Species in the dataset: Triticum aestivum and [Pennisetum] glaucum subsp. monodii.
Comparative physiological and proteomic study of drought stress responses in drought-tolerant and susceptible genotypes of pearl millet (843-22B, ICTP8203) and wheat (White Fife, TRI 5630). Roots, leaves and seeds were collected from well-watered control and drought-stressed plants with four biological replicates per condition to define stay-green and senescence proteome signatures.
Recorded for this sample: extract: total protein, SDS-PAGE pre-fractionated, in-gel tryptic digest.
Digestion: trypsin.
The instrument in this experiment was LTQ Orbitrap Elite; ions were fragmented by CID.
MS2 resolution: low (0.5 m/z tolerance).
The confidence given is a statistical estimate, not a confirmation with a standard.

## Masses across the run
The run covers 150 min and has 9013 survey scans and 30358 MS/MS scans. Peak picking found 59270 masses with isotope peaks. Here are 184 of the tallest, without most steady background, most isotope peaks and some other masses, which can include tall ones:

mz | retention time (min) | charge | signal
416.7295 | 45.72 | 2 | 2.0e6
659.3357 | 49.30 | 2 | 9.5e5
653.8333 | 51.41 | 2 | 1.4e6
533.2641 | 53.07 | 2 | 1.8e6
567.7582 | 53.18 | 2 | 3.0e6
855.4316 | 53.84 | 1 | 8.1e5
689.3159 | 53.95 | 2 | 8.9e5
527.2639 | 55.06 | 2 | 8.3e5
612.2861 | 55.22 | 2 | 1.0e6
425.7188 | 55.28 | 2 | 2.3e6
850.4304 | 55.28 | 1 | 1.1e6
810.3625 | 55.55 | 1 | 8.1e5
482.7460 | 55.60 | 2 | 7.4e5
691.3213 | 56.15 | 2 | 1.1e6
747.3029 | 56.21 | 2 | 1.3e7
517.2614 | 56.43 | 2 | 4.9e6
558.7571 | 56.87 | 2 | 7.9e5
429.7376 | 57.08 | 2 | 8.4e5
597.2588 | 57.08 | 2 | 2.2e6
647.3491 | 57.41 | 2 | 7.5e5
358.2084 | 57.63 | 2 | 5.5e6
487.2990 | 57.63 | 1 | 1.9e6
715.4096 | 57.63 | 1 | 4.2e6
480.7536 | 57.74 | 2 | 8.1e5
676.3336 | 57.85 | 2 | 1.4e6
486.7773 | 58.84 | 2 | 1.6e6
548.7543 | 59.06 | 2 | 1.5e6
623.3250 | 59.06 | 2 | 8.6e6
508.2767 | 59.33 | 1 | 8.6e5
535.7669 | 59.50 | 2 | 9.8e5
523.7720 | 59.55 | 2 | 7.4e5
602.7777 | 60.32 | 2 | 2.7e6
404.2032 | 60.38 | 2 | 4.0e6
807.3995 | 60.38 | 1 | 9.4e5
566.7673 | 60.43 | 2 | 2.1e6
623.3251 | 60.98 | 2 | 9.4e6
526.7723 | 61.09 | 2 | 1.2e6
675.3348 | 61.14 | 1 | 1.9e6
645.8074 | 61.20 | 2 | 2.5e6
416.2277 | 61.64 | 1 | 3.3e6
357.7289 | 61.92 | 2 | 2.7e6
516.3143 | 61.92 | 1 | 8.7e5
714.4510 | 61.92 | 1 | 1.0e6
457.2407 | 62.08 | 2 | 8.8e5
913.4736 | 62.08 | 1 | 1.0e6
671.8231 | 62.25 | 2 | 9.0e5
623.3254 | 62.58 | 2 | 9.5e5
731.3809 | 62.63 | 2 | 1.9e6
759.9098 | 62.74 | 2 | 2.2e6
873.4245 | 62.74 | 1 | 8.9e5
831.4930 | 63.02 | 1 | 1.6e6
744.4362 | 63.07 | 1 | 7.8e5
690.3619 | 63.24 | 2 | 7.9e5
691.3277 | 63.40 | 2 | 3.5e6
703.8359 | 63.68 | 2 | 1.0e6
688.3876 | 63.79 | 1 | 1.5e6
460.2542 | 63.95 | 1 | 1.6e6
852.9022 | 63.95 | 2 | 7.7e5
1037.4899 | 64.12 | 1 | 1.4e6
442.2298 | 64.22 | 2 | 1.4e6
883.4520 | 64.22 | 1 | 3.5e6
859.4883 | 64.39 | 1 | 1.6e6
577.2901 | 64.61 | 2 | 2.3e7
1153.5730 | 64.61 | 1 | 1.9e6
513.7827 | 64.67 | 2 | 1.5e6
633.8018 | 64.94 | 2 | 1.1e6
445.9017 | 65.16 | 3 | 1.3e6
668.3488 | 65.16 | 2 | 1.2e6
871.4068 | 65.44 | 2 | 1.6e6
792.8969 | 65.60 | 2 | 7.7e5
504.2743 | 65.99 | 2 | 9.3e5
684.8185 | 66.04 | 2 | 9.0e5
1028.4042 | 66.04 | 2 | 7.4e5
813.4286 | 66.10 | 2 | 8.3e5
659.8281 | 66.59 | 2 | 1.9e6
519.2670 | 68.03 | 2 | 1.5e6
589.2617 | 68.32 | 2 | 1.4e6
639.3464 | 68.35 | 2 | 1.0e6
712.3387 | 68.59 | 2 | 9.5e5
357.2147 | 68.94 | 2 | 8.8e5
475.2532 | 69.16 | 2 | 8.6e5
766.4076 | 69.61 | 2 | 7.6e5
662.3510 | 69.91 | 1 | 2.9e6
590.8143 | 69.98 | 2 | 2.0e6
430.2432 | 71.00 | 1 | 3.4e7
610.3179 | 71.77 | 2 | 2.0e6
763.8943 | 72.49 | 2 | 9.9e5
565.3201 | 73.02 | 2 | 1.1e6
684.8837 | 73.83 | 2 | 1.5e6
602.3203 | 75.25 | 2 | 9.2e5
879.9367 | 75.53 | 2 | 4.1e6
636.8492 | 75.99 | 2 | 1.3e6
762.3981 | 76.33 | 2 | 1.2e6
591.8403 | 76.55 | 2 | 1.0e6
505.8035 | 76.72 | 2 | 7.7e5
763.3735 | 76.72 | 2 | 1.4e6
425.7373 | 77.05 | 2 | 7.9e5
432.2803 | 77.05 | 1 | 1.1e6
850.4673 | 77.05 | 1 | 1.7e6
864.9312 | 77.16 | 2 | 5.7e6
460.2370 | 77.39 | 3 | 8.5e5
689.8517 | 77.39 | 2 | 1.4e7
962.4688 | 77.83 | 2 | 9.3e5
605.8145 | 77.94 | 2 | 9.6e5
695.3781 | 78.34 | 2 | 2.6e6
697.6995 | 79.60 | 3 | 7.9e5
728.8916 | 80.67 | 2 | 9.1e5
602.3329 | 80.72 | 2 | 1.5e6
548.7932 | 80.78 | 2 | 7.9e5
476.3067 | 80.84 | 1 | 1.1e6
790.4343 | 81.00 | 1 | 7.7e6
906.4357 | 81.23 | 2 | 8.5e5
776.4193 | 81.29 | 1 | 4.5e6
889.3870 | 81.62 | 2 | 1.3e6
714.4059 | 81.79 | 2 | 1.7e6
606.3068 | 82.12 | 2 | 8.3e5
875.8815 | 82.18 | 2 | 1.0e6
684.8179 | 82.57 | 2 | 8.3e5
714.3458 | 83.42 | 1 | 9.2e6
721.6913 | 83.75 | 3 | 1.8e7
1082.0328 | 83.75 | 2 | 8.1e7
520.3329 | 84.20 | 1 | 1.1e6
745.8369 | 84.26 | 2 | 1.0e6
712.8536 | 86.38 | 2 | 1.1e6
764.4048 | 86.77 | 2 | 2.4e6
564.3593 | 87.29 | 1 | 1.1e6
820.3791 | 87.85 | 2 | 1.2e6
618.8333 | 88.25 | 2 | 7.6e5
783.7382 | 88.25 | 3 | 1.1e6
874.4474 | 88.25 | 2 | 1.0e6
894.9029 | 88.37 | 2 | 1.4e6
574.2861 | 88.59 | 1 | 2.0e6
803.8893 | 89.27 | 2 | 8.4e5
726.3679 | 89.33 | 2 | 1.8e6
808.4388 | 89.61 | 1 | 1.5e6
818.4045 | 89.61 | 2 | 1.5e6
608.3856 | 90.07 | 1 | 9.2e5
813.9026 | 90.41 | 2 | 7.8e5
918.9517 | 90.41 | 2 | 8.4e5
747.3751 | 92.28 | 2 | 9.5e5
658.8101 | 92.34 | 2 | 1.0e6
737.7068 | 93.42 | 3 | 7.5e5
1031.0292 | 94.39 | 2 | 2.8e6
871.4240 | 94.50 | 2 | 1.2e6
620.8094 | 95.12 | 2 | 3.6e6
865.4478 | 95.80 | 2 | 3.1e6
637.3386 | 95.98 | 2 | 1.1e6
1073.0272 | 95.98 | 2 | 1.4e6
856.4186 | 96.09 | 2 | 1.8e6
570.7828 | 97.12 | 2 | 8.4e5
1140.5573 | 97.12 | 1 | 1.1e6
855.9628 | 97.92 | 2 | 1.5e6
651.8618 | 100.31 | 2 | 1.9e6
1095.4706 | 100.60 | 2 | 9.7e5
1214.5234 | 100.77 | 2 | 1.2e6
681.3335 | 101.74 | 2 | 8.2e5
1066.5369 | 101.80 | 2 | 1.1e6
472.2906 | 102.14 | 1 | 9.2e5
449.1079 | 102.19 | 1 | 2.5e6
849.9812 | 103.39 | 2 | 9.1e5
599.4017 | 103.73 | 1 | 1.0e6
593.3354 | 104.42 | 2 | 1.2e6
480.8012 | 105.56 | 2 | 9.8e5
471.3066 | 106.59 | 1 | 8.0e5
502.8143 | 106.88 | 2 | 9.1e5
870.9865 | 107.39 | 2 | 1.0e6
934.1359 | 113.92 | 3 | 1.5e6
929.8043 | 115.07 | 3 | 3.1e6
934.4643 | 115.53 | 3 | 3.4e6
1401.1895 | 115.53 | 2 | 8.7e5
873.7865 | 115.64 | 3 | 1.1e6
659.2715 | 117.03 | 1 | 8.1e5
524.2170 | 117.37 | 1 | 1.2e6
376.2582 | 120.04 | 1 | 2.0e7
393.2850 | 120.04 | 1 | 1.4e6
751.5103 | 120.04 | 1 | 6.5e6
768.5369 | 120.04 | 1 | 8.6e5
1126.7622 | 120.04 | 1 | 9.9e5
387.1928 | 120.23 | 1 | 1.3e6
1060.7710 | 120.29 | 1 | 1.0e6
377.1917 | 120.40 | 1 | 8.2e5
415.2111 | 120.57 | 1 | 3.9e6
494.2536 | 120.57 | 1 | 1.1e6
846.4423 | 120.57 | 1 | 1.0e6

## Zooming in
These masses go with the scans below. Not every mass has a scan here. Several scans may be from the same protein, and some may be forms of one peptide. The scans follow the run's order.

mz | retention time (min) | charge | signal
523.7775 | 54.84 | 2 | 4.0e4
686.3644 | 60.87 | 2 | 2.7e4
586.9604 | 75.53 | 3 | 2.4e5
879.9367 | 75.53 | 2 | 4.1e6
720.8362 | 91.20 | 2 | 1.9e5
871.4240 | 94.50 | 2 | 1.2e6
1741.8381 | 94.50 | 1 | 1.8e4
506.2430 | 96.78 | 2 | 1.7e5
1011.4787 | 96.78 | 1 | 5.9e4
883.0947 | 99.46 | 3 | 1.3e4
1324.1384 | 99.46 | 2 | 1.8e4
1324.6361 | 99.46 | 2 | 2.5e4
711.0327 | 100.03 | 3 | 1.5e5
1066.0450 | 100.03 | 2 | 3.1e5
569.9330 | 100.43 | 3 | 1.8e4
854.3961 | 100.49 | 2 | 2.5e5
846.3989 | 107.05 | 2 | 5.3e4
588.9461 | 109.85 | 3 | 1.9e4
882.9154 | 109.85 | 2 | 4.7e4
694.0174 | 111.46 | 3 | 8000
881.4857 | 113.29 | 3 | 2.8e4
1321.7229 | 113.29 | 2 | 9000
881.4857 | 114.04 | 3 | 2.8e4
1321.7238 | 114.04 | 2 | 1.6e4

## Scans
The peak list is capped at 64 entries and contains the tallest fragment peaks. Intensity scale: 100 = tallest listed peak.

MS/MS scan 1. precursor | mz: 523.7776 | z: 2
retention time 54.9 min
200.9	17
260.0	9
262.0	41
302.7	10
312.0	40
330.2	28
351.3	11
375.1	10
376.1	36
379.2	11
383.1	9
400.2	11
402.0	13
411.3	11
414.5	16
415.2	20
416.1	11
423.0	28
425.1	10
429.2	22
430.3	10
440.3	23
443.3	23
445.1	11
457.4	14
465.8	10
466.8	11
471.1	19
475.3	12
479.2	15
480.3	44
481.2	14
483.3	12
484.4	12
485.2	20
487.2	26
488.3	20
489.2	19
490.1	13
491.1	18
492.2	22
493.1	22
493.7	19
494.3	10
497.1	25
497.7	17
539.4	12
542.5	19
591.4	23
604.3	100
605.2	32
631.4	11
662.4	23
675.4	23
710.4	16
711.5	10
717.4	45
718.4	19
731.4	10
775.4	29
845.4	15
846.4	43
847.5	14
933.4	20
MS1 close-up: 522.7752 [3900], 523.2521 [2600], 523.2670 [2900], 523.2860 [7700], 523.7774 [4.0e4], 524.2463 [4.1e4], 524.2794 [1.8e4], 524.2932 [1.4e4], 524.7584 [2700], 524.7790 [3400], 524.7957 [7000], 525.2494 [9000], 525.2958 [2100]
Fragment matches:
262.0	y2
376.1	y3
604.3	y5
302.7	y5++
717.4	y6
846.4	y7
933.4	y8
330.2	b3
443.3	b4
487.2	y4-H2O
605.2	y5 isotope
718.4	y6 isotope
847.5	y7 isotope
Proposed peptide: ISELVENSR
Reliability: near certain
Competing matches: none found
Source protein: Uncharacterized protein (LOC123138268, A0A3B6PPV6, Triticum aestivum)

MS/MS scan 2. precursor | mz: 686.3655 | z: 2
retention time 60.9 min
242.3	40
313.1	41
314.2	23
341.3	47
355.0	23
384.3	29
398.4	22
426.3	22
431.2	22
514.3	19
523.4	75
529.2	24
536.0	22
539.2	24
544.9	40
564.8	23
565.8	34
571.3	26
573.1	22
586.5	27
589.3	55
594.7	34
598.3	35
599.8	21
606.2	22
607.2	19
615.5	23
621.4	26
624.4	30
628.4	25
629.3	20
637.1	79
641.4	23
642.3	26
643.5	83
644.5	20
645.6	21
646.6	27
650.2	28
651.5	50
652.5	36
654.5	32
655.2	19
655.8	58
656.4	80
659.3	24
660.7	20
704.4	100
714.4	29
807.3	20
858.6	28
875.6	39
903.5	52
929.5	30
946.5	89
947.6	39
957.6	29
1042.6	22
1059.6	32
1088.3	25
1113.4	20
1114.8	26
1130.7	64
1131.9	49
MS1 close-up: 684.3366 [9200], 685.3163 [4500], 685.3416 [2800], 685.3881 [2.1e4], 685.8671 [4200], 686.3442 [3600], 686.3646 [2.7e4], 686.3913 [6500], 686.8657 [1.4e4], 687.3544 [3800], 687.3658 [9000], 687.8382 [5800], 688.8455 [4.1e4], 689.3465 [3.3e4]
Fragment matches:
589.3	y5
704.4	y6
875.6	y7
946.5	y8
1059.6	y9
1130.7	y10
565.8	y10++
242.3	b2
313.1	b3
426.3	b4
514.3	y4-H2O
571.3	y5-H2O
651.5	b6-NH3
398.4	a4
947.6	y8 isotope
Proposed peptide: IQAIAK[Carbamyl]DGEVER
Reliability: very likely
Competing matches: none found
Source protein: Uncharacterized protein (LOC123138268, A0A3B6PPV6, Triticum aestivum)

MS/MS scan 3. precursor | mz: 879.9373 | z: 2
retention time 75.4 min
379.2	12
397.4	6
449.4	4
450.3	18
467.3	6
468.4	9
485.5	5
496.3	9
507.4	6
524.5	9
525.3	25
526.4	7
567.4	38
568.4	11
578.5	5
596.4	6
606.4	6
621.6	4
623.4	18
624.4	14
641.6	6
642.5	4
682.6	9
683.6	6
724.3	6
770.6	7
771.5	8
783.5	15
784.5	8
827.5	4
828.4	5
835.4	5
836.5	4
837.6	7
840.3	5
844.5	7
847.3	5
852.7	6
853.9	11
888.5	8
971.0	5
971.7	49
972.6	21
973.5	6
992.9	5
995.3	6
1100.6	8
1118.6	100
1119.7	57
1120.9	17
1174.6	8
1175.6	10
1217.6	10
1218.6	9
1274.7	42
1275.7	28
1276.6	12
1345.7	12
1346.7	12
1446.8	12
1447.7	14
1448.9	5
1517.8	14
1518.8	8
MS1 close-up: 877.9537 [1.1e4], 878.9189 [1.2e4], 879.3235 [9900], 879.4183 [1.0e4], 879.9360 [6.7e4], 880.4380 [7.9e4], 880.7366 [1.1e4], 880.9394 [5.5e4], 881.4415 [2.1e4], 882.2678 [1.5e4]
Fragment matches:
496.3	y4
567.4	y5
682.6	y6
783.5	y7
971.7	y9
1118.6	y10
1217.6	y11
1274.7	y12
1345.7	y13
1446.8	y14
1517.8	y15
641.6	b7
1100.6	y10-H2O
397.4	b4-NH3
467.3	b5-H2O
468.4	b5-NH3
524.5	b6-H2O
525.3	b6-NH3
623.4	b7-H2O
770.6	b8-H2O
771.5	b8-NH3
1174.6	b12-H2O
1175.6	b12-NH3
526.4	b6-NH3 isotope
568.4	y5 isotope
784.5	y7 isotope
972.6	y9 isotope
1119.7	y10 isotope
1218.6	y11 isotope
1275.7	y12 isotope
1346.7	y13 isotope
1518.8	y15 isotope
Proposed peptide: QLATAGVFTSTDAGTYR
Reliability: near certain
Competing matches: none found
Source protein: O-methyltransferase domain-containing protein (LOC123128976, A0A3B6NXM6, Triticum aestivum)

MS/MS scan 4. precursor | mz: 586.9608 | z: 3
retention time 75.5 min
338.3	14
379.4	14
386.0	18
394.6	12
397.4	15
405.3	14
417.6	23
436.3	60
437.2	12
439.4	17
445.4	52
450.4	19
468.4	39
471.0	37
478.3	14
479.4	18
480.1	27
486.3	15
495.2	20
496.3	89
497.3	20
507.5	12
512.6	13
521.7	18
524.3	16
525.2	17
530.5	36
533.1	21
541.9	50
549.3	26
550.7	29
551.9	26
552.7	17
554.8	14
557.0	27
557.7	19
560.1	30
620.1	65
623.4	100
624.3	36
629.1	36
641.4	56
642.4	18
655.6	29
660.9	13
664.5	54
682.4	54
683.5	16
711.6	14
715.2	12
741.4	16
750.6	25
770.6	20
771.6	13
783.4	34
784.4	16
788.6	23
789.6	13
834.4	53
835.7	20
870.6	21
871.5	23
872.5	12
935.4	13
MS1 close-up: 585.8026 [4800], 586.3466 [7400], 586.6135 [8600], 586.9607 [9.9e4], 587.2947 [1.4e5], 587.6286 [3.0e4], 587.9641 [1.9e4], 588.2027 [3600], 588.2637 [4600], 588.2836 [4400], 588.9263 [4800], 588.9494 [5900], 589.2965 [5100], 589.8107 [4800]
The same neutral mass as scan 3, at another charge and at about the same time. Shared peaks include that scan's b7, y4, y6 and y7.
Fragment matches:
338.3	y2
496.3	y4
682.4	y6
783.4	y7
486.3	y9++
560.1	y10++
641.4	b7
445.4	b9++
660.9	b14++
711.6	b15++
478.3	y4-H2O
549.3	y5-H2O
871.5	b9-H2O
530.5	b11-H2O++
623.4	b7-H2O or b13-H2O++
497.3	y4 isotope
642.4	b7 isotope
683.5	y6 isotope
784.4	y7 isotope
872.5	b9-H2O isotope
Proposed peptide: QLATAGVFTSTDAGTYR
Reliability: near certain
Competing matches: none found
Source protein: O-methyltransferase domain-containing protein (LOC123128976, A0A3B6NXM6, Triticum aestivum)

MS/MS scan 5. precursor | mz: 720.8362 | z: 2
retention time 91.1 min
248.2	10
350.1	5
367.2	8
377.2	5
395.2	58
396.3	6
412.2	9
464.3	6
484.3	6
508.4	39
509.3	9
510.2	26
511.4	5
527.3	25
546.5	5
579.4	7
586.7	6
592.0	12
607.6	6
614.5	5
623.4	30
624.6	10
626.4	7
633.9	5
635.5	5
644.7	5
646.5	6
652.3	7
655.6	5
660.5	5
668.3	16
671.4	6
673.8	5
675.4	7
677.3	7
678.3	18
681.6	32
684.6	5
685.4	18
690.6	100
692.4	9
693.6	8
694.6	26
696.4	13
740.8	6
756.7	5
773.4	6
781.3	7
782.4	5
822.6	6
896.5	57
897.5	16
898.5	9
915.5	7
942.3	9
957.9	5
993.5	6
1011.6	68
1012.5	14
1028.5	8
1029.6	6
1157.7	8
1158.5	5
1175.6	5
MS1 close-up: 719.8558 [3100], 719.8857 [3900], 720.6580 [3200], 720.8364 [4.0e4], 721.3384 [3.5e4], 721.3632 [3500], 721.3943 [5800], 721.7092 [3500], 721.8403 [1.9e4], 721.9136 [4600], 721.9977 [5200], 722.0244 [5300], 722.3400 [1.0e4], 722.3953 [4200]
Fragment matches:
248.2	y2
395.2	y3
508.4	y4
623.4	y5
896.5	y7
1011.6	y8
592.0	y9++
377.2	y3-H2O
692.4	y6-H2O
993.5	y8-H2O
412.2	b3-H2O
527.3	b4-H2O
915.5	b7-H2O
1028.5	b8-H2O
1175.6	b9-H2O
396.3	y3 isotope
509.3	y4 isotope
897.5	y7 isotope
1012.5	y8 isotope
1029.6	b8-H2O isotope
Proposed peptide: EEK[Carbamyl]DWSDIFTK
Reliability: very likely
Competing matches: none found
Source protein: O-methyltransferase domain-containing protein (LOC123128976, A0A3B6NXM6, Triticum aestivum)

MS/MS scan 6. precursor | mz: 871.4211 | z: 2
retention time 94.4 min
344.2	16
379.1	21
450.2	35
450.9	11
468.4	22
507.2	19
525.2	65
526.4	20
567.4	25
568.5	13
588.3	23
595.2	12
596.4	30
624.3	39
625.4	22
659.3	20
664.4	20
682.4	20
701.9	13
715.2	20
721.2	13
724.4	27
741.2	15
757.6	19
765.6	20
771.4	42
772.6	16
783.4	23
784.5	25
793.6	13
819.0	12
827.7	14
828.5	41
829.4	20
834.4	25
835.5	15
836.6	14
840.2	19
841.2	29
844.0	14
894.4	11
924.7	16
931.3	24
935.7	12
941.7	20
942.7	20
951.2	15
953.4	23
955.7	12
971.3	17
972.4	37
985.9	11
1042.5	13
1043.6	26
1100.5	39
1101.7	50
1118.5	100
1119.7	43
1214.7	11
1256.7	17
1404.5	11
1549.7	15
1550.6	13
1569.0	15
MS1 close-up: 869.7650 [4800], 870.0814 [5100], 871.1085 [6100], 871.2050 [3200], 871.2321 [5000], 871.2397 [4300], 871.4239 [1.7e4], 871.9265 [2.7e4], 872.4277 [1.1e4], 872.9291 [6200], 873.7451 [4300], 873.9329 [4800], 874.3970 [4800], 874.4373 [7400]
Compared with scan 3, the neutral mass is about 17.03 Da lighter. Recurring here: scan 3's y5, y6, y7, y9 and y10. Shifted by that mass: scan 3's b7 to 624.3.
Fragment matches:
567.4	y5
682.4	y6
783.4	y7
971.3	y9
1118.5	y10
525.2	b6
624.3	b7
771.4	b8
379.1	b4-H2O
450.2	b5-H2O
507.2	b6-H2O
1042.5	b11-H2O
1043.6	b11-NH3
1549.7	b16-H2O
596.4	a7
526.4	b6 isotope
772.6	b8 isotope
1119.7	y10 isotope
1550.6	b16-H2O isotope
Proposed peptide: [Gln->pyro-Glu]-QLATAGVFTSTDAGTYR
Reliability: near certain
Competing matches: none found
Source protein: O-methyltransferase domain-containing protein (LOC123128976, A0A3B6NXM6, Triticum aestivum)

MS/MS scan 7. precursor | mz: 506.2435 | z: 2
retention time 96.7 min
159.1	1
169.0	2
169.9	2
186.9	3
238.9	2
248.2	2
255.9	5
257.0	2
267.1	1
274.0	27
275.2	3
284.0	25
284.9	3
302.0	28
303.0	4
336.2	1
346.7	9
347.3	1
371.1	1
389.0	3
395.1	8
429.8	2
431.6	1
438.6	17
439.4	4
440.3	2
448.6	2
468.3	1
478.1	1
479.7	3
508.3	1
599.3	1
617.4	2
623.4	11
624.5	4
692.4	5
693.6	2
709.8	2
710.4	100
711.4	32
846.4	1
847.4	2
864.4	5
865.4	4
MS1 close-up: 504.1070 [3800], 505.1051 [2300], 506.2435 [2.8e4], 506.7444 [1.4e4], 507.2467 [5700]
Against scan 5, this peptide measures about 429.19 Da lighter. Recurring here: that scan's y2, y3 and y5.
Fragment matches:
248.2	y2
395.1	y3
623.4	y5
710.4	y6
448.6	y7++
302.0	b2
865.4	b7
692.4	y6-H2O
346.7	y6-H2O++
284.0	b2-H2O
847.4	b7-H2O
274.0	a2
159.1	Imm-W
624.5	y5 isotope
693.6	y6-H2O isotope
711.4	y6 isotope
Proposed peptide: DWSDIFTK
Reliability: near certain
Competing matches: none found
Source protein: O-methyltransferase domain-containing protein (LOC123128976, A0A3B6NXM6, Triticum aestivum)

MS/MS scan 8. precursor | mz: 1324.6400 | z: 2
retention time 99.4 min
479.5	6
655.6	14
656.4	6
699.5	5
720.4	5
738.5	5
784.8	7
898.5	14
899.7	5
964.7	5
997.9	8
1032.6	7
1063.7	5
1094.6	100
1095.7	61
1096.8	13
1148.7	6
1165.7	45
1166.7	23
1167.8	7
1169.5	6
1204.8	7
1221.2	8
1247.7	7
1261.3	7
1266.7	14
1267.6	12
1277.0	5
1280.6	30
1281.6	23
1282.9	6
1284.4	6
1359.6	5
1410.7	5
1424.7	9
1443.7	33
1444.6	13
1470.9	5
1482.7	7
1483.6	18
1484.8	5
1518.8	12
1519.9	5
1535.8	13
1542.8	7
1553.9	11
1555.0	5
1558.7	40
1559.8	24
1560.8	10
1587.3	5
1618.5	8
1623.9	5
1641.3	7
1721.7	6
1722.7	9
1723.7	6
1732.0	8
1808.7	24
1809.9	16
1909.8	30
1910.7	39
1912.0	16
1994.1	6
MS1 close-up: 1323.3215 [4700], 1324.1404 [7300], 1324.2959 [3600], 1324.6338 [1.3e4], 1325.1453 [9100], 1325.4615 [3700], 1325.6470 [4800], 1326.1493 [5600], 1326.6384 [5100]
Fragment matches:
655.6	y5
898.5	y7
1094.6	y9
1165.7	y10
1280.6	y11
1443.7	y12
1558.7	y13
1721.7	y14
1808.7	y15
1909.8	y16
738.5	b8
1204.8	b12
1482.7	b14
1553.9	b15
1148.7	y10-NH3
720.4	b8-H2O
1535.8	b15-H2O
1732.0	b17-H2O
656.4	y5 isotope
899.7	y7 isotope
1095.7	y9 isotope
1166.7	y10 isotope
1281.6	y11 isotope
1444.6	y12 isotope
1555.0	b15 isotope
1559.8	y13 isotope
1809.9	y15 isotope
1910.7	y16 isotope
Proposed peptide: TAGGPLQITSYDYDAPVNEYGFLR selected as M+1
Reliability: near certain
Competing matches: none found
Source protein: Beta-galactosidase (CFC21_076934, A0A9R1HTH0, Triticum aestivum)

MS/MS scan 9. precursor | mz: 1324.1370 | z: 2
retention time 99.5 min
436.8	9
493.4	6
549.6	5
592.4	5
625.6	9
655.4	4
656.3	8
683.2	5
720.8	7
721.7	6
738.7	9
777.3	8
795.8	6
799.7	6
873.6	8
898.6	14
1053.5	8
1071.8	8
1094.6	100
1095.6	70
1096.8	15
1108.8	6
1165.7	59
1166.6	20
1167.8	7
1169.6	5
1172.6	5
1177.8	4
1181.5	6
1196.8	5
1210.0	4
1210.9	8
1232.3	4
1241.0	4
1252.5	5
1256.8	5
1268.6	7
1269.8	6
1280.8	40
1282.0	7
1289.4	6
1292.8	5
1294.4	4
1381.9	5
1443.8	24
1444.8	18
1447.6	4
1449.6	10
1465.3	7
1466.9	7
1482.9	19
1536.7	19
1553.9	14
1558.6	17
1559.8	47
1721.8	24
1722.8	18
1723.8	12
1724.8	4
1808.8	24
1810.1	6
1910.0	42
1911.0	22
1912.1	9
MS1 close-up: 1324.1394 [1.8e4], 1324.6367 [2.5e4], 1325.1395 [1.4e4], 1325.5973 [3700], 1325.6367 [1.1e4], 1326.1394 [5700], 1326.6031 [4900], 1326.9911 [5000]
Fragment matches:
655.4	y5
1094.6	y9
1165.7	y10
1280.8	y11
1443.8	y12
1558.6	y13
1721.8	y14
1808.8	y15
1910.0	y16
1181.5	y20++
1210.0	y21++
625.6	b7
738.7	b8
1482.9	b14
1553.9	b15
1071.8	b11-H2O
1536.7	b15-NH3
898.6	y7 or a10
1095.6	y9 isotope
1166.6	y10 isotope
1282.0	y11 isotope
1444.8	y12 isotope
1722.8	y14 isotope
1911.0	y16 isotope
Proposed peptide: TAGGPLQITSYDYDAPVNEYGFLR
Reliability: near certain
Competing matches: none found
Source protein: Beta-galactosidase (CFC21_076934, A0A9R1HTH0, Triticum aestivum)

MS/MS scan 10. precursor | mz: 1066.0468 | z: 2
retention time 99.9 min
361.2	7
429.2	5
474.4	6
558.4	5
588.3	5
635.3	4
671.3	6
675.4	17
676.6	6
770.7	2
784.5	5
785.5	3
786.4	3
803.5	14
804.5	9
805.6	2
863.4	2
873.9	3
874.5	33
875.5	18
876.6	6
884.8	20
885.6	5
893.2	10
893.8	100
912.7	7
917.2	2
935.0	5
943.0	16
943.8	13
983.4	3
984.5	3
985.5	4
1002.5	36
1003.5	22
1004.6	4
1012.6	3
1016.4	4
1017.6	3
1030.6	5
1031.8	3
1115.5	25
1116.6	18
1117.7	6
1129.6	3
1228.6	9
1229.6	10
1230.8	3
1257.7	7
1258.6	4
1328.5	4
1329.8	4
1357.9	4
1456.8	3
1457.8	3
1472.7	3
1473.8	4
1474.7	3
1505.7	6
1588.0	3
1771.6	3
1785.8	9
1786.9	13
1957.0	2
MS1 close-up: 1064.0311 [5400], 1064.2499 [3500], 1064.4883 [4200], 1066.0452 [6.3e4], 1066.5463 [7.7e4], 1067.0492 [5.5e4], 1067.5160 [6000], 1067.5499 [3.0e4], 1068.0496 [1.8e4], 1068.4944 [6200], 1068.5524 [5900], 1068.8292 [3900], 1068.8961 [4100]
Fragment matches:
361.2	y2
474.4	y3
588.3	y4
675.4	y5
803.5	y6
874.5	y7
1002.5	y8
1115.5	y9
558.4	y9++
1228.6	y10
1472.7	y12
1785.8	y15
893.8	y15++
943.0	y16++
1129.6	b10
1257.7	b11
1456.8	b13
1957.0	b17
985.5	y8-NH3
1229.6	a11
676.6	y5 isotope
1003.5	y8 isotope
1116.6	y9 isotope
1258.6	b11 isotope
Proposed peptide: VFVPTDDELLQAQSNLWR
Reliability: near certain
Competing matches: none found
Source protein: O-methyltransferase domain-containing protein (LOC123128976, A0A3B6NXM6, Triticum aestivum)

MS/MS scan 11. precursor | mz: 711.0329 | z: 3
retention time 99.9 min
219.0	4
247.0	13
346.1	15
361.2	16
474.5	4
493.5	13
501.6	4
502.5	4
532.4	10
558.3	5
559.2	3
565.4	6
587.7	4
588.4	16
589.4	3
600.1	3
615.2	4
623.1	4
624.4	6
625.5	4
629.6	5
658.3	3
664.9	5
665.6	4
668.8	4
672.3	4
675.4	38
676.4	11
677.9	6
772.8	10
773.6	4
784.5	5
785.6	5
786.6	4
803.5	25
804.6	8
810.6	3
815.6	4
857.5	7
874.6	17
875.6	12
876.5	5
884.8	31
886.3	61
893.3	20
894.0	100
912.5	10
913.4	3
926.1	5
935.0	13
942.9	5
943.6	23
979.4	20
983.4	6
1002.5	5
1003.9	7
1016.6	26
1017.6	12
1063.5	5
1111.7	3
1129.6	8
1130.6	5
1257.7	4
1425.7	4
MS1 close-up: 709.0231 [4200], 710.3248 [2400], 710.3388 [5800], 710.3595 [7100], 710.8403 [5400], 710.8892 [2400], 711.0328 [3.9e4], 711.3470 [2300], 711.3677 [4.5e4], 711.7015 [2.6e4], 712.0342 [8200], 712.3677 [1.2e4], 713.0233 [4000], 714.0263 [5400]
Same neutral mass as scan 10, at another charge and at about the same time. Recurring here: that scan's y2, y4, y5, y6, y7, y8, y9++ and y16++.
Fragment matches:
361.2	y2
588.4	y4
675.4	y5
803.5	y6
874.6	y7
1002.5	y8
558.3	y9++
615.2	y10++
893.3	y15++
942.9	y16++
247.0	b2
346.1	b3
1129.6	b10
565.4	b10++
1257.7	b11
629.6	b11++
664.9	b12++
772.8	b14++
886.3	b16++
979.4	b17++
658.3	y5-NH3
857.5	y7-NH3
884.8	y15-H2O++ or y15-NH3++
1016.6	y17++ or b9
589.4	y4 isotope
676.4	y5 isotope
804.6	y6 isotope
875.6	y7 isotope
1130.6	b10 isotope
Proposed peptide: VFVPTDDELLQAQSNLWR
Reliability: near certain
Competing matches: none found
Source protein: O-methyltransferase domain-containing protein (LOC123128976, A0A3B6NXM6, Triticum aestivum)

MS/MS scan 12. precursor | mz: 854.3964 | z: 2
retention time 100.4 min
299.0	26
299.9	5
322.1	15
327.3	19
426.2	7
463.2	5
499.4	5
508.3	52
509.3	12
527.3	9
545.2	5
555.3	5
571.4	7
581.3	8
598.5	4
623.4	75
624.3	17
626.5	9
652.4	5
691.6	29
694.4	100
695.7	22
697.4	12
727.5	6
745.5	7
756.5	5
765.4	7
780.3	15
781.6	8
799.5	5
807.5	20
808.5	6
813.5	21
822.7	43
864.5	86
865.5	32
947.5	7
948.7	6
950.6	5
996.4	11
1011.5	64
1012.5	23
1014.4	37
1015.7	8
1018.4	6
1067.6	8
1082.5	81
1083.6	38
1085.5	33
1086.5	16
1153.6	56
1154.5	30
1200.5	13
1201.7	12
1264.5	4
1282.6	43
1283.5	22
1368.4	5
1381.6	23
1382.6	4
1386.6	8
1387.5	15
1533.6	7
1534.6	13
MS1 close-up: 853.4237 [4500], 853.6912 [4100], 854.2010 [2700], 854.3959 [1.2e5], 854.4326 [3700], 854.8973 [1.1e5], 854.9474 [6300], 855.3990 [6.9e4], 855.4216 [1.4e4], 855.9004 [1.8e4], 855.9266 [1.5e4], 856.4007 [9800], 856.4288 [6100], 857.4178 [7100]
Fragment matches:
322.1	y2
508.3	y3
623.4	y4
694.4	y5
807.5	y6
864.5	y7
1011.5	y8
1082.5	y9
1153.6	y10
1282.6	y11
1381.6	y12
691.6	y12++
327.3	b2
426.2	b3
555.3	b4
697.4	b6
1014.4	b9
1085.5	b10
1200.5	b11
1386.6	b12
1533.6	b13
1264.5	y11-H2O
996.4	b9-H2O
1067.6	b10-H2O
299.0	a2
527.3	a4
509.3	y3 isotope
624.3	y4 isotope
808.5	y6 isotope
865.5	y7 isotope
1012.5	y8 isotope
1083.6	y9 isotope
1086.5	b10 isotope
1154.5	y10 isotope
1201.7	b11 isotope
1283.5	y11 isotope
1382.6	y12 isotope
Proposed peptide: YYVEAAM[Oxidation]GLADWFR
Reliability: near certain
Competing matches: none found
Source protein: O-methyltransferase domain-containing protein (LOC123128976, A0A3B6NXM6, Triticum aestivum)

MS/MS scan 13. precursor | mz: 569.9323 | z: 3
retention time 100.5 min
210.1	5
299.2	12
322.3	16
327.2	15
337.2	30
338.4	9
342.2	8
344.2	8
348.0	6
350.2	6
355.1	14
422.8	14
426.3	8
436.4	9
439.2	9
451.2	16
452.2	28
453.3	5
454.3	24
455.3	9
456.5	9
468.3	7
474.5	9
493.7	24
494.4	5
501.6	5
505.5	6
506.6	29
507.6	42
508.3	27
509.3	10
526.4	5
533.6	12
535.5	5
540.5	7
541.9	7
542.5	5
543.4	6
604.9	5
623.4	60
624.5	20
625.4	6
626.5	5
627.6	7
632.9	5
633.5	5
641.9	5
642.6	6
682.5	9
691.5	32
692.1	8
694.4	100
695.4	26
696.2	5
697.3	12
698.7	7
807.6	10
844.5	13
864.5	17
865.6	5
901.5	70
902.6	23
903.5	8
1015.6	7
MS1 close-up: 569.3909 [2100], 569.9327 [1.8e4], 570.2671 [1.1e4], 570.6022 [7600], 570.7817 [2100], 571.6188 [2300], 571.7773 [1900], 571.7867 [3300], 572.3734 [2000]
The same neutral mass as scan 12, in a different charge state and at about the same time. Recurring here: that scan's b6, y2, y3, y4, y5, y6, y7 and y12++.
Fragment matches:
322.3	y2
508.3	y3
623.4	y4
694.4	y5
807.6	y6
864.5	y7
506.6	y8++
541.9	y9++
641.9	y11++
691.5	y12++
327.2	b2
426.3	b3
697.3	b6
844.5	b7
422.8	b7++
901.5	b8
451.2	b8++
507.6	b9++
543.4	b10++
682.5	y12-H2O++
299.2	a2
509.3	y3 isotope
624.5	y4 isotope
695.4	y5 isotope
865.6	y7 isotope
902.6	b8 isotope
Proposed peptide: YYVEAAM[Oxidation]GLADWFR
Reliability: near certain
Competing matches: none found
Source protein: O-methyltransferase domain-containing protein (LOC123128976, A0A3B6NXM6, Triticum aestivum)

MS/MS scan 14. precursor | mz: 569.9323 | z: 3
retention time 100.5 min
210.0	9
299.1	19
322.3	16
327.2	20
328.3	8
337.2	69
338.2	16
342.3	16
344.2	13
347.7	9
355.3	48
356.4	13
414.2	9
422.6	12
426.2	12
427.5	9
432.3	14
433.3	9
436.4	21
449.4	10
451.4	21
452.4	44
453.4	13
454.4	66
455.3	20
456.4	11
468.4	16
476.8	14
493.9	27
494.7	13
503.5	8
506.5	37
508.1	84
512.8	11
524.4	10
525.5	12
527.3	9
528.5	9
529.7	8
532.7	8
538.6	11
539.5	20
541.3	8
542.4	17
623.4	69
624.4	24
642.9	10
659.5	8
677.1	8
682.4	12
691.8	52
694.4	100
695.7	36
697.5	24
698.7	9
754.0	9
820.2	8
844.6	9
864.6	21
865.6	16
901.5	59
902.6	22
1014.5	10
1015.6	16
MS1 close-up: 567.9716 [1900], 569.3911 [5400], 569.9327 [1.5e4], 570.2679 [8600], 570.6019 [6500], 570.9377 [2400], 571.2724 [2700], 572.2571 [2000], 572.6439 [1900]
The same precursor as scan 13 and at about the same time. The peaks in common include that scan's b8++, b9++, y2, y4, y5, y7, y8++ and y12++.
Fragment matches:
322.3	y2
623.4	y4
694.4	y5
347.7	y5++
864.6	y7
506.5	y8++
691.8	y12++
327.2	b2
426.2	b3
697.5	b6
844.6	b7
901.5	b8
451.4	b8++
1014.5	b9
508.1	b9++
527.3	a4
624.4	y4 isotope
902.6	b8 isotope
Proposed peptide: YYVEAAM[Oxidation]GLADWFR
Reliability: near certain
Competing matches: none found
Source protein: O-methyltransferase domain-containing protein (LOC123128976, A0A3B6NXM6, Triticum aestivum)

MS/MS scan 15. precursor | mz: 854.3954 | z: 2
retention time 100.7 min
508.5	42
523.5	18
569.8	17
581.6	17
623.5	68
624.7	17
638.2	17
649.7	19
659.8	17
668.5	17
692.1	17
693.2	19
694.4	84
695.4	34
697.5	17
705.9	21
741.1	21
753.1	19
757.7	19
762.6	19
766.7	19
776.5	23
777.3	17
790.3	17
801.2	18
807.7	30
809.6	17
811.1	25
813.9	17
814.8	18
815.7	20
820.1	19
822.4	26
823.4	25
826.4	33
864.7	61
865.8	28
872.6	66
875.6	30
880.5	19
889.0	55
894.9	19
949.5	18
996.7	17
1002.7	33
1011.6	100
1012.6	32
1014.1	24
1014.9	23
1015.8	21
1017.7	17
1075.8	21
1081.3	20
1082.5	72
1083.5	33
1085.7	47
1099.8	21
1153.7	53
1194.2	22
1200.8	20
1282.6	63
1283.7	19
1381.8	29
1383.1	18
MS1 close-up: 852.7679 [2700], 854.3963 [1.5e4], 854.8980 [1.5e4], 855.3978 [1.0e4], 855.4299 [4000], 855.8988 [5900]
The same neutral mass as scan 13, in a different charge state and at about the same time. Shared peaks include scan 13's b6, y3, y4, y5, y6 and y7.
Fragment matches:
508.5	y3
623.5	y4
694.4	y5
807.7	y6
864.7	y7
1011.6	y8
1082.5	y9
1153.7	y10
1282.6	y11
1381.8	y12
697.5	b6
1085.7	b10
1200.8	b11
826.4	b7-H2O
996.7	b9-H2O
695.4	y5 isotope
865.8	y7 isotope
1012.6	y8 isotope
1083.5	y9 isotope
1283.7	y11 isotope
Proposed peptide: YYVEAAM[Oxidation]GLADWFR
Reliability: near certain
Competing matches: none found
Source protein: O-methyltransferase domain-containing protein (LOC123128976, A0A3B6NXM6, Triticum aestivum)

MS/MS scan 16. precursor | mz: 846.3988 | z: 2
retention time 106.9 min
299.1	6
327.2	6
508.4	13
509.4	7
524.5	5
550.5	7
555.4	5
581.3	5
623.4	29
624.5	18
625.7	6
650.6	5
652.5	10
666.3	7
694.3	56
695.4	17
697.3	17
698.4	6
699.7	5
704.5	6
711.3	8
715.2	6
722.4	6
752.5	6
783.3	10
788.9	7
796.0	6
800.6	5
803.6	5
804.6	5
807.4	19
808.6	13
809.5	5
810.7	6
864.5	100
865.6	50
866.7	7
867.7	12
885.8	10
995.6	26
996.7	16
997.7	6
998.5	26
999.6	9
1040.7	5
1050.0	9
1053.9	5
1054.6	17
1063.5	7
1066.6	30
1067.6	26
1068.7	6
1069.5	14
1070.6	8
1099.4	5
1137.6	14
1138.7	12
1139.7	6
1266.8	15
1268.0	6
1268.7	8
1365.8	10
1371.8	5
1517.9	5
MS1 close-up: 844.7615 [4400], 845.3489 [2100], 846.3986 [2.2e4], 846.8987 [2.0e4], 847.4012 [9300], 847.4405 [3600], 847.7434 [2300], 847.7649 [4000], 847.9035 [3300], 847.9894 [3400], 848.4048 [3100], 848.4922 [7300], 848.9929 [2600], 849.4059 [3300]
Relative to scan 13, the neutral mass is about 15.99 Da lighter. Recurring here: that scan's b2, b6, y3, y4, y5, y6 and y7.
Fragment matches:
508.4	y3
623.4	y4
694.3	y5
807.4	y6
864.5	y7
995.6	y8
1066.6	y9
1137.6	y10
1266.8	y11
1365.8	y12
327.2	b2
555.4	b4
697.3	b6
998.5	b9
1069.5	b10
1517.9	b13
299.1	a2
695.4	y5 isotope
698.4	b6 isotope
865.6	y7 isotope
996.7	y8 isotope
999.6	b9 isotope
1070.6	b10 isotope
1138.7	y10 isotope
1268.0	y11 isotope
Proposed peptide: YYVEAAMGLADWFR
Reliability: near certain
Competing matches: none found
Source protein: O-methyltransferase domain-containing protein (LOC123128976, A0A3B6NXM6, Triticum aestivum)

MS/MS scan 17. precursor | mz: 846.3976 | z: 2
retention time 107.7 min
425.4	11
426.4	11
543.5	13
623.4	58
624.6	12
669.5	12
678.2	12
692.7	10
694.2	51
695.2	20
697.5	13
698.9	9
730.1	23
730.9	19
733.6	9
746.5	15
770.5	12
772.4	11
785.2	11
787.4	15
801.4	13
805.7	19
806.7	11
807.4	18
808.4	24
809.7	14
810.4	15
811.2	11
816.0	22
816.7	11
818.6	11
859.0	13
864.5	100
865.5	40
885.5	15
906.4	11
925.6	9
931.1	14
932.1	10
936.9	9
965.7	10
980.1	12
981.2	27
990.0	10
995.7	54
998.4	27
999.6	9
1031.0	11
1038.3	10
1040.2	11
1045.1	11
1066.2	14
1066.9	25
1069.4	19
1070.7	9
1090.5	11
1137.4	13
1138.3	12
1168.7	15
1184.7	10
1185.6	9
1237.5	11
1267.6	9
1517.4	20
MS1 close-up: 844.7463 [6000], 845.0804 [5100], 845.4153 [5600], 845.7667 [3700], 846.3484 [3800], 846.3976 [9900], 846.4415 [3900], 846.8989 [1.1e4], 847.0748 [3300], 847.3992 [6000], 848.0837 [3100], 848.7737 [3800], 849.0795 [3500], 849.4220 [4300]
Same precursor as scan 16. Recurring here: that scan's b9, b10, y4, y5, y6, y7, y8 and y10.
Fragment matches:
623.4	y4
694.2	y5
807.4	y6
864.5	y7
995.7	y8
1137.4	y10
697.5	b6
885.5	b8
998.4	b9
1069.4	b10
1184.7	b11
810.4	b7-H2O
669.5	a6
624.6	y4 isotope
695.2	y5 isotope
865.5	y7 isotope
999.6	b9 isotope
Proposed peptide: YYVEAAMGLADWFR
Reliability: near certain
Competing matches: none found
Source protein: O-methyltransferase domain-containing protein (LOC123128976, A0A3B6NXM6, Triticum aestivum)

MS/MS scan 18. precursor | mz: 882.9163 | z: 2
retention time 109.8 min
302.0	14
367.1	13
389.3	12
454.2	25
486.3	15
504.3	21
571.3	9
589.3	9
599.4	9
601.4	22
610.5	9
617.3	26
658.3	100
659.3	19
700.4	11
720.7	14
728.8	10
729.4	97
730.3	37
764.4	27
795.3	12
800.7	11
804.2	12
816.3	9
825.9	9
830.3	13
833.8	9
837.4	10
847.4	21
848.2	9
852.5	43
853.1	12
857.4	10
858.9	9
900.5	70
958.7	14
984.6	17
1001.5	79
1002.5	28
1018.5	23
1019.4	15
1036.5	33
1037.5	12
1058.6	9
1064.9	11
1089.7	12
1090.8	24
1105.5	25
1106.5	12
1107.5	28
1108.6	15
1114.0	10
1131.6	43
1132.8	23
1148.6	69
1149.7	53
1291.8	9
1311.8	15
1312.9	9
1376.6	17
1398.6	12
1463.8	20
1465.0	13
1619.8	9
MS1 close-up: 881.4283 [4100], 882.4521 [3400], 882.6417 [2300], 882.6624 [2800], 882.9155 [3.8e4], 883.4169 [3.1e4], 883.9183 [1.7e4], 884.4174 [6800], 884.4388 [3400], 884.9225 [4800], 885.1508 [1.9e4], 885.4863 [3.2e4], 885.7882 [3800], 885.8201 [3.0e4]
Relative to scan 7, this peptide measures about 753.35 Da heavier. Moved by the same mass: scan 7's y2 to 1001.5 (y9 here), y3 to 1148.6 (y10 here), y5 to 1376.6 (y12 here), y6 to 1463.8 (y13 here).
Fragment matches:
454.2	y4
601.4	y5
658.3	y6
729.4	y7
900.5	y8
1001.5	y9
1148.6	y10
1376.6	y12
1463.8	y13
389.3	b3
504.3	b4
617.3	b5
764.4	b6
1036.5	b8
1107.5	b9
1311.8	b11
1398.6	b12
1131.6	y10-NH3
599.4	b5-H2O
847.4	b7-H2O
1018.5	b8-H2O
589.3	a5
837.4	a7
659.3	y6 isotope
730.3	y7 isotope
1002.5	y9 isotope
1019.4	b8-H2O isotope
1037.5	b8 isotope
1108.6	b9 isotope
1132.8	y10-NH3 isotope
1149.7	y10 isotope
1312.9	b11 isotope
Proposed peptide: DWSDIFTK[Carbamyl]AGFSGYK
Reliability: very likely
Competing matches: none found
Source protein: O-methyltransferase domain-containing protein (LOC123128976, A0A3B6NXM6, Triticum aestivum)

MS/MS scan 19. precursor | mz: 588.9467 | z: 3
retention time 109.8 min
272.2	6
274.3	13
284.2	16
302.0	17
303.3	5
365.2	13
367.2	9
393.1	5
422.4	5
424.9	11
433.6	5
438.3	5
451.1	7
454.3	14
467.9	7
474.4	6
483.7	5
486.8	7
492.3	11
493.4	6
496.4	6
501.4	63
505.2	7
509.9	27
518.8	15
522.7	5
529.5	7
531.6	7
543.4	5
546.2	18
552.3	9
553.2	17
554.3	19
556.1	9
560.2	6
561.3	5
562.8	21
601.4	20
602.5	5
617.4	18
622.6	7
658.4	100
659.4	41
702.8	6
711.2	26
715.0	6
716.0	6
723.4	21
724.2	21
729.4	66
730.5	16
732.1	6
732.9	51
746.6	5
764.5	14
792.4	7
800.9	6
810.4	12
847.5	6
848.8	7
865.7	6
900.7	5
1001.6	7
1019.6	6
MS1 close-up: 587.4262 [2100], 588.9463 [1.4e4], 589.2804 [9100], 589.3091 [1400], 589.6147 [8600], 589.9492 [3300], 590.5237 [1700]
Same neutral mass as scan 18, in a different charge state and at about the same time. The peaks in common include that scan's b5, b6, y4, y5, y6, y7, y8 and y9.
Fragment matches:
367.2	y3
454.3	y4
601.4	y5
658.4	y6
729.4	y7
365.2	y7++
900.7	y8
1001.6	y9
501.4	y9++
732.9	y13++
617.4	b5
764.5	b6
518.8	b8++
554.3	b9++
492.3	y9-H2O++
284.2	b2-H2O
509.9	b8-H2O++
274.3	a2
602.5	y5 isotope
659.4	y6 isotope
730.5	y7 isotope
Proposed peptide: DWSDIFTK[Carbamyl]AGFSGYK
Reliability: very likely
Competing matches: none found
Source protein: O-methyltransferase domain-containing protein (LOC123128976, A0A3B6NXM6, Triticum aestivum)

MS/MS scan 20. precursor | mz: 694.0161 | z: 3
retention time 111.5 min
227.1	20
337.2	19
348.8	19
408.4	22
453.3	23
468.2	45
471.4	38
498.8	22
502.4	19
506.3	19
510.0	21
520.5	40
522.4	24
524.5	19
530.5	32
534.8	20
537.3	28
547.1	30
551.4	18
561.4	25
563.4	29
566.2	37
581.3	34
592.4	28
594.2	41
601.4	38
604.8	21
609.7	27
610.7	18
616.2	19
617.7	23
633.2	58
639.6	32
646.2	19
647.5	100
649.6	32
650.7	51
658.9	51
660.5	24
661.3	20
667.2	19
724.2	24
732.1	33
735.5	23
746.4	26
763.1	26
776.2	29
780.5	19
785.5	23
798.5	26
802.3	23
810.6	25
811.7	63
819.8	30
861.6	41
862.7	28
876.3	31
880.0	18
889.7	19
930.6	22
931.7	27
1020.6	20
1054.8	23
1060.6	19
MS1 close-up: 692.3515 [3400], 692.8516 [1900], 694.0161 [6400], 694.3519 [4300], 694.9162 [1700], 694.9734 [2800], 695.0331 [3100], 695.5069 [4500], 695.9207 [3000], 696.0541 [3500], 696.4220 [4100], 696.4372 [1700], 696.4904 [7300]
Fragment matches:
530.5	y5
601.4	y6
408.4	y8++
930.6	y9
647.5	b6
746.4	b7
633.2	b12++
776.2	b15++
811.7	b16++
889.7	b18++
Proposed peptide: ALEGEFVDAFADTLAAVGQR
Reliability: toss-up
Competing matches: none found
Source protein: Glycosyltransferase (CFC21_104844, A0A9R1MB61, Triticum aestivum), if the peptide is right

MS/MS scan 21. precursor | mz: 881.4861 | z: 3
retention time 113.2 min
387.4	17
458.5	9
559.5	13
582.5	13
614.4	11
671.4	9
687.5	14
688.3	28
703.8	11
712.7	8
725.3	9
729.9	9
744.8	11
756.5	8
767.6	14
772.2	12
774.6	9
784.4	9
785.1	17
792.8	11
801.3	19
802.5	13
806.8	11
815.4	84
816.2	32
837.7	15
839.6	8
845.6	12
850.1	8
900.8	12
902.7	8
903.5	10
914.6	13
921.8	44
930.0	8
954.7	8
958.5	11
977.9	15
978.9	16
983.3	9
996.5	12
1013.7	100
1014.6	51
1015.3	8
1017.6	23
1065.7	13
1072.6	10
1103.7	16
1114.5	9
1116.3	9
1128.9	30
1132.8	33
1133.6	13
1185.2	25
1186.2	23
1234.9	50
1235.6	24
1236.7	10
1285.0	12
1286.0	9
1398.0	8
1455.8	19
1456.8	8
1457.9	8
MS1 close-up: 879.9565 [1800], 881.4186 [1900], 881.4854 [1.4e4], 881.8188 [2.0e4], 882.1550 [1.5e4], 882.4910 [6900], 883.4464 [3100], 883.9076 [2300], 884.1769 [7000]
Fragment matches:
387.4	y3
458.5	y4
559.5	y5
687.5	y6
774.6	y7
845.6	y8
1017.6	y10
1132.8	y11
1457.9	y14
729.9	y14++
815.4	y16++
921.8	y18++
688.3	b6
914.6	b8
1013.7	b9
1285.0	b12
1398.0	b13
1185.2	b23++
1234.9	b24++
784.4	b7-NH3
1128.9	b22++ or b10
1014.6	b9 isotope
1133.6	y11 isotope
1286.0	b12 isotope
Proposed peptide: LNPLSYLLVDGVLIDGDASQTAIVR
Reliability: near certain
Competing matches: none found
Source protein: O-methyltransferase domain-containing protein (LOC123128976, A0A3B6NXM6, Triticum aestivum)

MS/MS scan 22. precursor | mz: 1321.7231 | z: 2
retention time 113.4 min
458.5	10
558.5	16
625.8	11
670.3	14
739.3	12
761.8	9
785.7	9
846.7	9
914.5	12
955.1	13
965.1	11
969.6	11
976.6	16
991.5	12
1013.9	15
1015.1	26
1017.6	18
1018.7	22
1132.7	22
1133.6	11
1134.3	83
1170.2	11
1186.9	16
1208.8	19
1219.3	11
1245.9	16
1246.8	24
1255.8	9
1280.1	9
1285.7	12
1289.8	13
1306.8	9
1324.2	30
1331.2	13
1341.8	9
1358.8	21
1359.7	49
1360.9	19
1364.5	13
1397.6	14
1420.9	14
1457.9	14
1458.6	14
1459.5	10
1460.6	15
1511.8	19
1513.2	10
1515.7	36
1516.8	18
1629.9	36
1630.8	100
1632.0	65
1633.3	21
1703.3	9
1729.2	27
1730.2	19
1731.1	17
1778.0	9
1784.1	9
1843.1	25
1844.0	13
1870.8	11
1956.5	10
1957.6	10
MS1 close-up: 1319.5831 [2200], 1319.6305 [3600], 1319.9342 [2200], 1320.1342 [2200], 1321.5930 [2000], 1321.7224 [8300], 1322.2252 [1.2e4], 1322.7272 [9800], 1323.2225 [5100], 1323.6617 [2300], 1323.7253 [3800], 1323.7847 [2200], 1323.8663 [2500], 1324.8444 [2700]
Same neutral mass as scan 21, in a different charge state and at about the same time. Recurring here: scan 21's b8, b9, y4, y10, y11 and y14.
Fragment matches:
458.5	y4
1017.6	y10
1132.7	y11
1245.9	y12
1358.8	y13
1457.9	y14
1629.9	y16
1729.2	y17
914.5	b8
1013.9	b9
1341.8	y13-NH3
1133.6	y11 isotope
1730.2	y17 isotope
Proposed peptide: LNPLSYLLVDGVLIDGDASQTAIVR
Reliability: very likely
Competing matches: none found
Source protein: O-methyltransferase domain-containing protein (LOC123128976, A0A3B6NXM6, Triticum aestivum)

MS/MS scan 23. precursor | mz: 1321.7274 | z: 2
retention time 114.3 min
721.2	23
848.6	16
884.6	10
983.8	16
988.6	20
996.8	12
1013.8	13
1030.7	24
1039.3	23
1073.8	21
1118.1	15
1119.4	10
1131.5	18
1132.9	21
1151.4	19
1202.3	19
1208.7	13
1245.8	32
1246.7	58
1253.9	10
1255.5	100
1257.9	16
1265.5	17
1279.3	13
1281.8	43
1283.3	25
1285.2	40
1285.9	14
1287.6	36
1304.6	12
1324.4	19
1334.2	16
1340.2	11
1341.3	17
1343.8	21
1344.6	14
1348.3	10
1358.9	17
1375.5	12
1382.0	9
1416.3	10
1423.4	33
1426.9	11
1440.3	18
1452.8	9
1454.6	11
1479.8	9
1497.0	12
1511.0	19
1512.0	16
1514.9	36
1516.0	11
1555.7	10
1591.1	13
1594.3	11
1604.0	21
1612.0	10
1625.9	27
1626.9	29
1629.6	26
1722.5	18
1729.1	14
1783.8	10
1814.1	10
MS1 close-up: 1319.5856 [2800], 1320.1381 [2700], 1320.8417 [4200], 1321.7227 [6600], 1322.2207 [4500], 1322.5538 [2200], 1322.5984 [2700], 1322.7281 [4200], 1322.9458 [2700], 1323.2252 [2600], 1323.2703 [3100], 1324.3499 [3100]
The same precursor as scan 22. Recurring here: scan 22's b9, y11, y12, y13 and y17.
Fragment matches:
1132.9	y11
1245.8	y12
1358.9	y13
1514.9	y15
1729.1	y17
1265.5	y24++
1013.8	b9
1511.0	b14
1625.9	b15
1612.0	y16-H2O
996.8	b9-NH3
1512.0	b14 isotope
1516.0	y15 isotope
1626.9	b15 isotope
Proposed peptide: LNPLSYLLVDGVLIDGDASQTAIVR
Reliability: very likely
Competing matches: none found
Source protein: O-methyltransferase domain-containing protein (LOC123128976, A0A3B6NXM6, Triticum aestivum)

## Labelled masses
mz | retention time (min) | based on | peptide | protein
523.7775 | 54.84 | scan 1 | ISELVENSR | Uncharacterized protein (A0A3B6PPV6)
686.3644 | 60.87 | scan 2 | IQAIAK[Carbamyl]DGEVER | Uncharacterized protein (A0A3B6PPV6)
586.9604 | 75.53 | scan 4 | QLATAGVFTSTDAGTYR | O-methyltransferase domain-containing protein (A0A3B6NXM6)
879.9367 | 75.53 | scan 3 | QLATAGVFTSTDAGTYR | O-methyltransferase domain-containing protein (A0A3B6NXM6)
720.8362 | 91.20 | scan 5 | EEK[Carbamyl]DWSDIFTK | O-methyltransferase domain-containing protein (A0A3B6NXM6)
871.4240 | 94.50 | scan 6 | [Gln->pyro-Glu]-QLATAGVFTSTDAGTYR | O-methyltransferase domain-containing protein (A0A3B6NXM6)
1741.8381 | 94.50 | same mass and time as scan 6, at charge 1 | [Gln->pyro-Glu]-QLATAGVFTSTDAGTYR | O-methyltransferase domain-containing protein (A0A3B6NXM6)
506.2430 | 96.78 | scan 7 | DWSDIFTK | O-methyltransferase domain-containing protein (A0A3B6NXM6)
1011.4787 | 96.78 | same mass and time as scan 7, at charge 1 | DWSDIFTK | O-methyltransferase domain-containing protein (A0A3B6NXM6)
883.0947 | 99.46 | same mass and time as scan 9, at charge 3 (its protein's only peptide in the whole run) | TAGGPLQITSYDYDAPVNEYGFLR | Beta-galactosidase (A0A9R1HTH0) (rests on one peptide)
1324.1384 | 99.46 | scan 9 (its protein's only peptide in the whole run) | TAGGPLQITSYDYDAPVNEYGFLR | Beta-galactosidase (A0A9R1HTH0) (rests on one peptide)
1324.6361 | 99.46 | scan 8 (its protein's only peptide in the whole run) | TAGGPLQITSYDYDAPVNEYGFLR selected as M+1 | Beta-galactosidase (A0A9R1HTH0) (rests on one peptide)
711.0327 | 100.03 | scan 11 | VFVPTDDELLQAQSNLWR | O-methyltransferase domain-containing protein (A0A3B6NXM6)
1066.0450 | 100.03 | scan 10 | VFVPTDDELLQAQSNLWR | O-methyltransferase domain-containing protein (A0A3B6NXM6)
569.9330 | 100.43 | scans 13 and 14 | YYVEAAM[Oxidation]GLADWFR | O-methyltransferase domain-containing protein (A0A3B6NXM6)
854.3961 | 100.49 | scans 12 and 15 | YYVEAAM[Oxidation]GLADWFR | O-methyltransferase domain-containing protein (A0A3B6NXM6)
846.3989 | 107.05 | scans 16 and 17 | YYVEAAMGLADWFR | O-methyltransferase domain-containing protein (A0A3B6NXM6)
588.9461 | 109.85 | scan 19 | DWSDIFTK[Carbamyl]AGFSGYK | O-methyltransferase domain-containing protein (A0A3B6NXM6)
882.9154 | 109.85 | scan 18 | DWSDIFTK[Carbamyl]AGFSGYK | O-methyltransferase domain-containing protein (A0A3B6NXM6)
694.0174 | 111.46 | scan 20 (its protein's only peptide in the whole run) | ALEGEFVDAFADTLAAVGQR (uncertain) | Glycosyltransferase (A0A9R1MB61), if the peptide is right (rests on one peptide)
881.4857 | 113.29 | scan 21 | LNPLSYLLVDGVLIDGDASQTAIVR | O-methyltransferase domain-containing protein (A0A3B6NXM6)
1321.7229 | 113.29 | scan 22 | LNPLSYLLVDGVLIDGDASQTAIVR | O-methyltransferase domain-containing protein (A0A3B6NXM6)
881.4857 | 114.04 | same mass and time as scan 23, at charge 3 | LNPLSYLLVDGVLIDGDASQTAIVR | O-methyltransferase domain-containing protein (A0A3B6NXM6)
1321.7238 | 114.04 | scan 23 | LNPLSYLLVDGVLIDGDASQTAIVR | O-methyltransferase domain-containing protein (A0A3B6NXM6)

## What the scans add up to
- Scans 1 and 2: 2 peptides of Uncharacterized protein (LOC123138268, A0A3B6PPV6, Triticum aestivum). These scans cover residues 100-111 and 1342-1350 of its 2029 residues.
- Scans 3, 4, 5, 6, 7, 10, 11, 12, 13, 14, 15, 16, 17, 18, 19, 21, 22 and 23: 7 peptides of O-methyltransferase domain-containing protein (LOC123128976, A0A3B6NXM6, Triticum aestivum). These scans cover residues 8-25, 80-121, 127-140 and 335-352 of its 367 residues.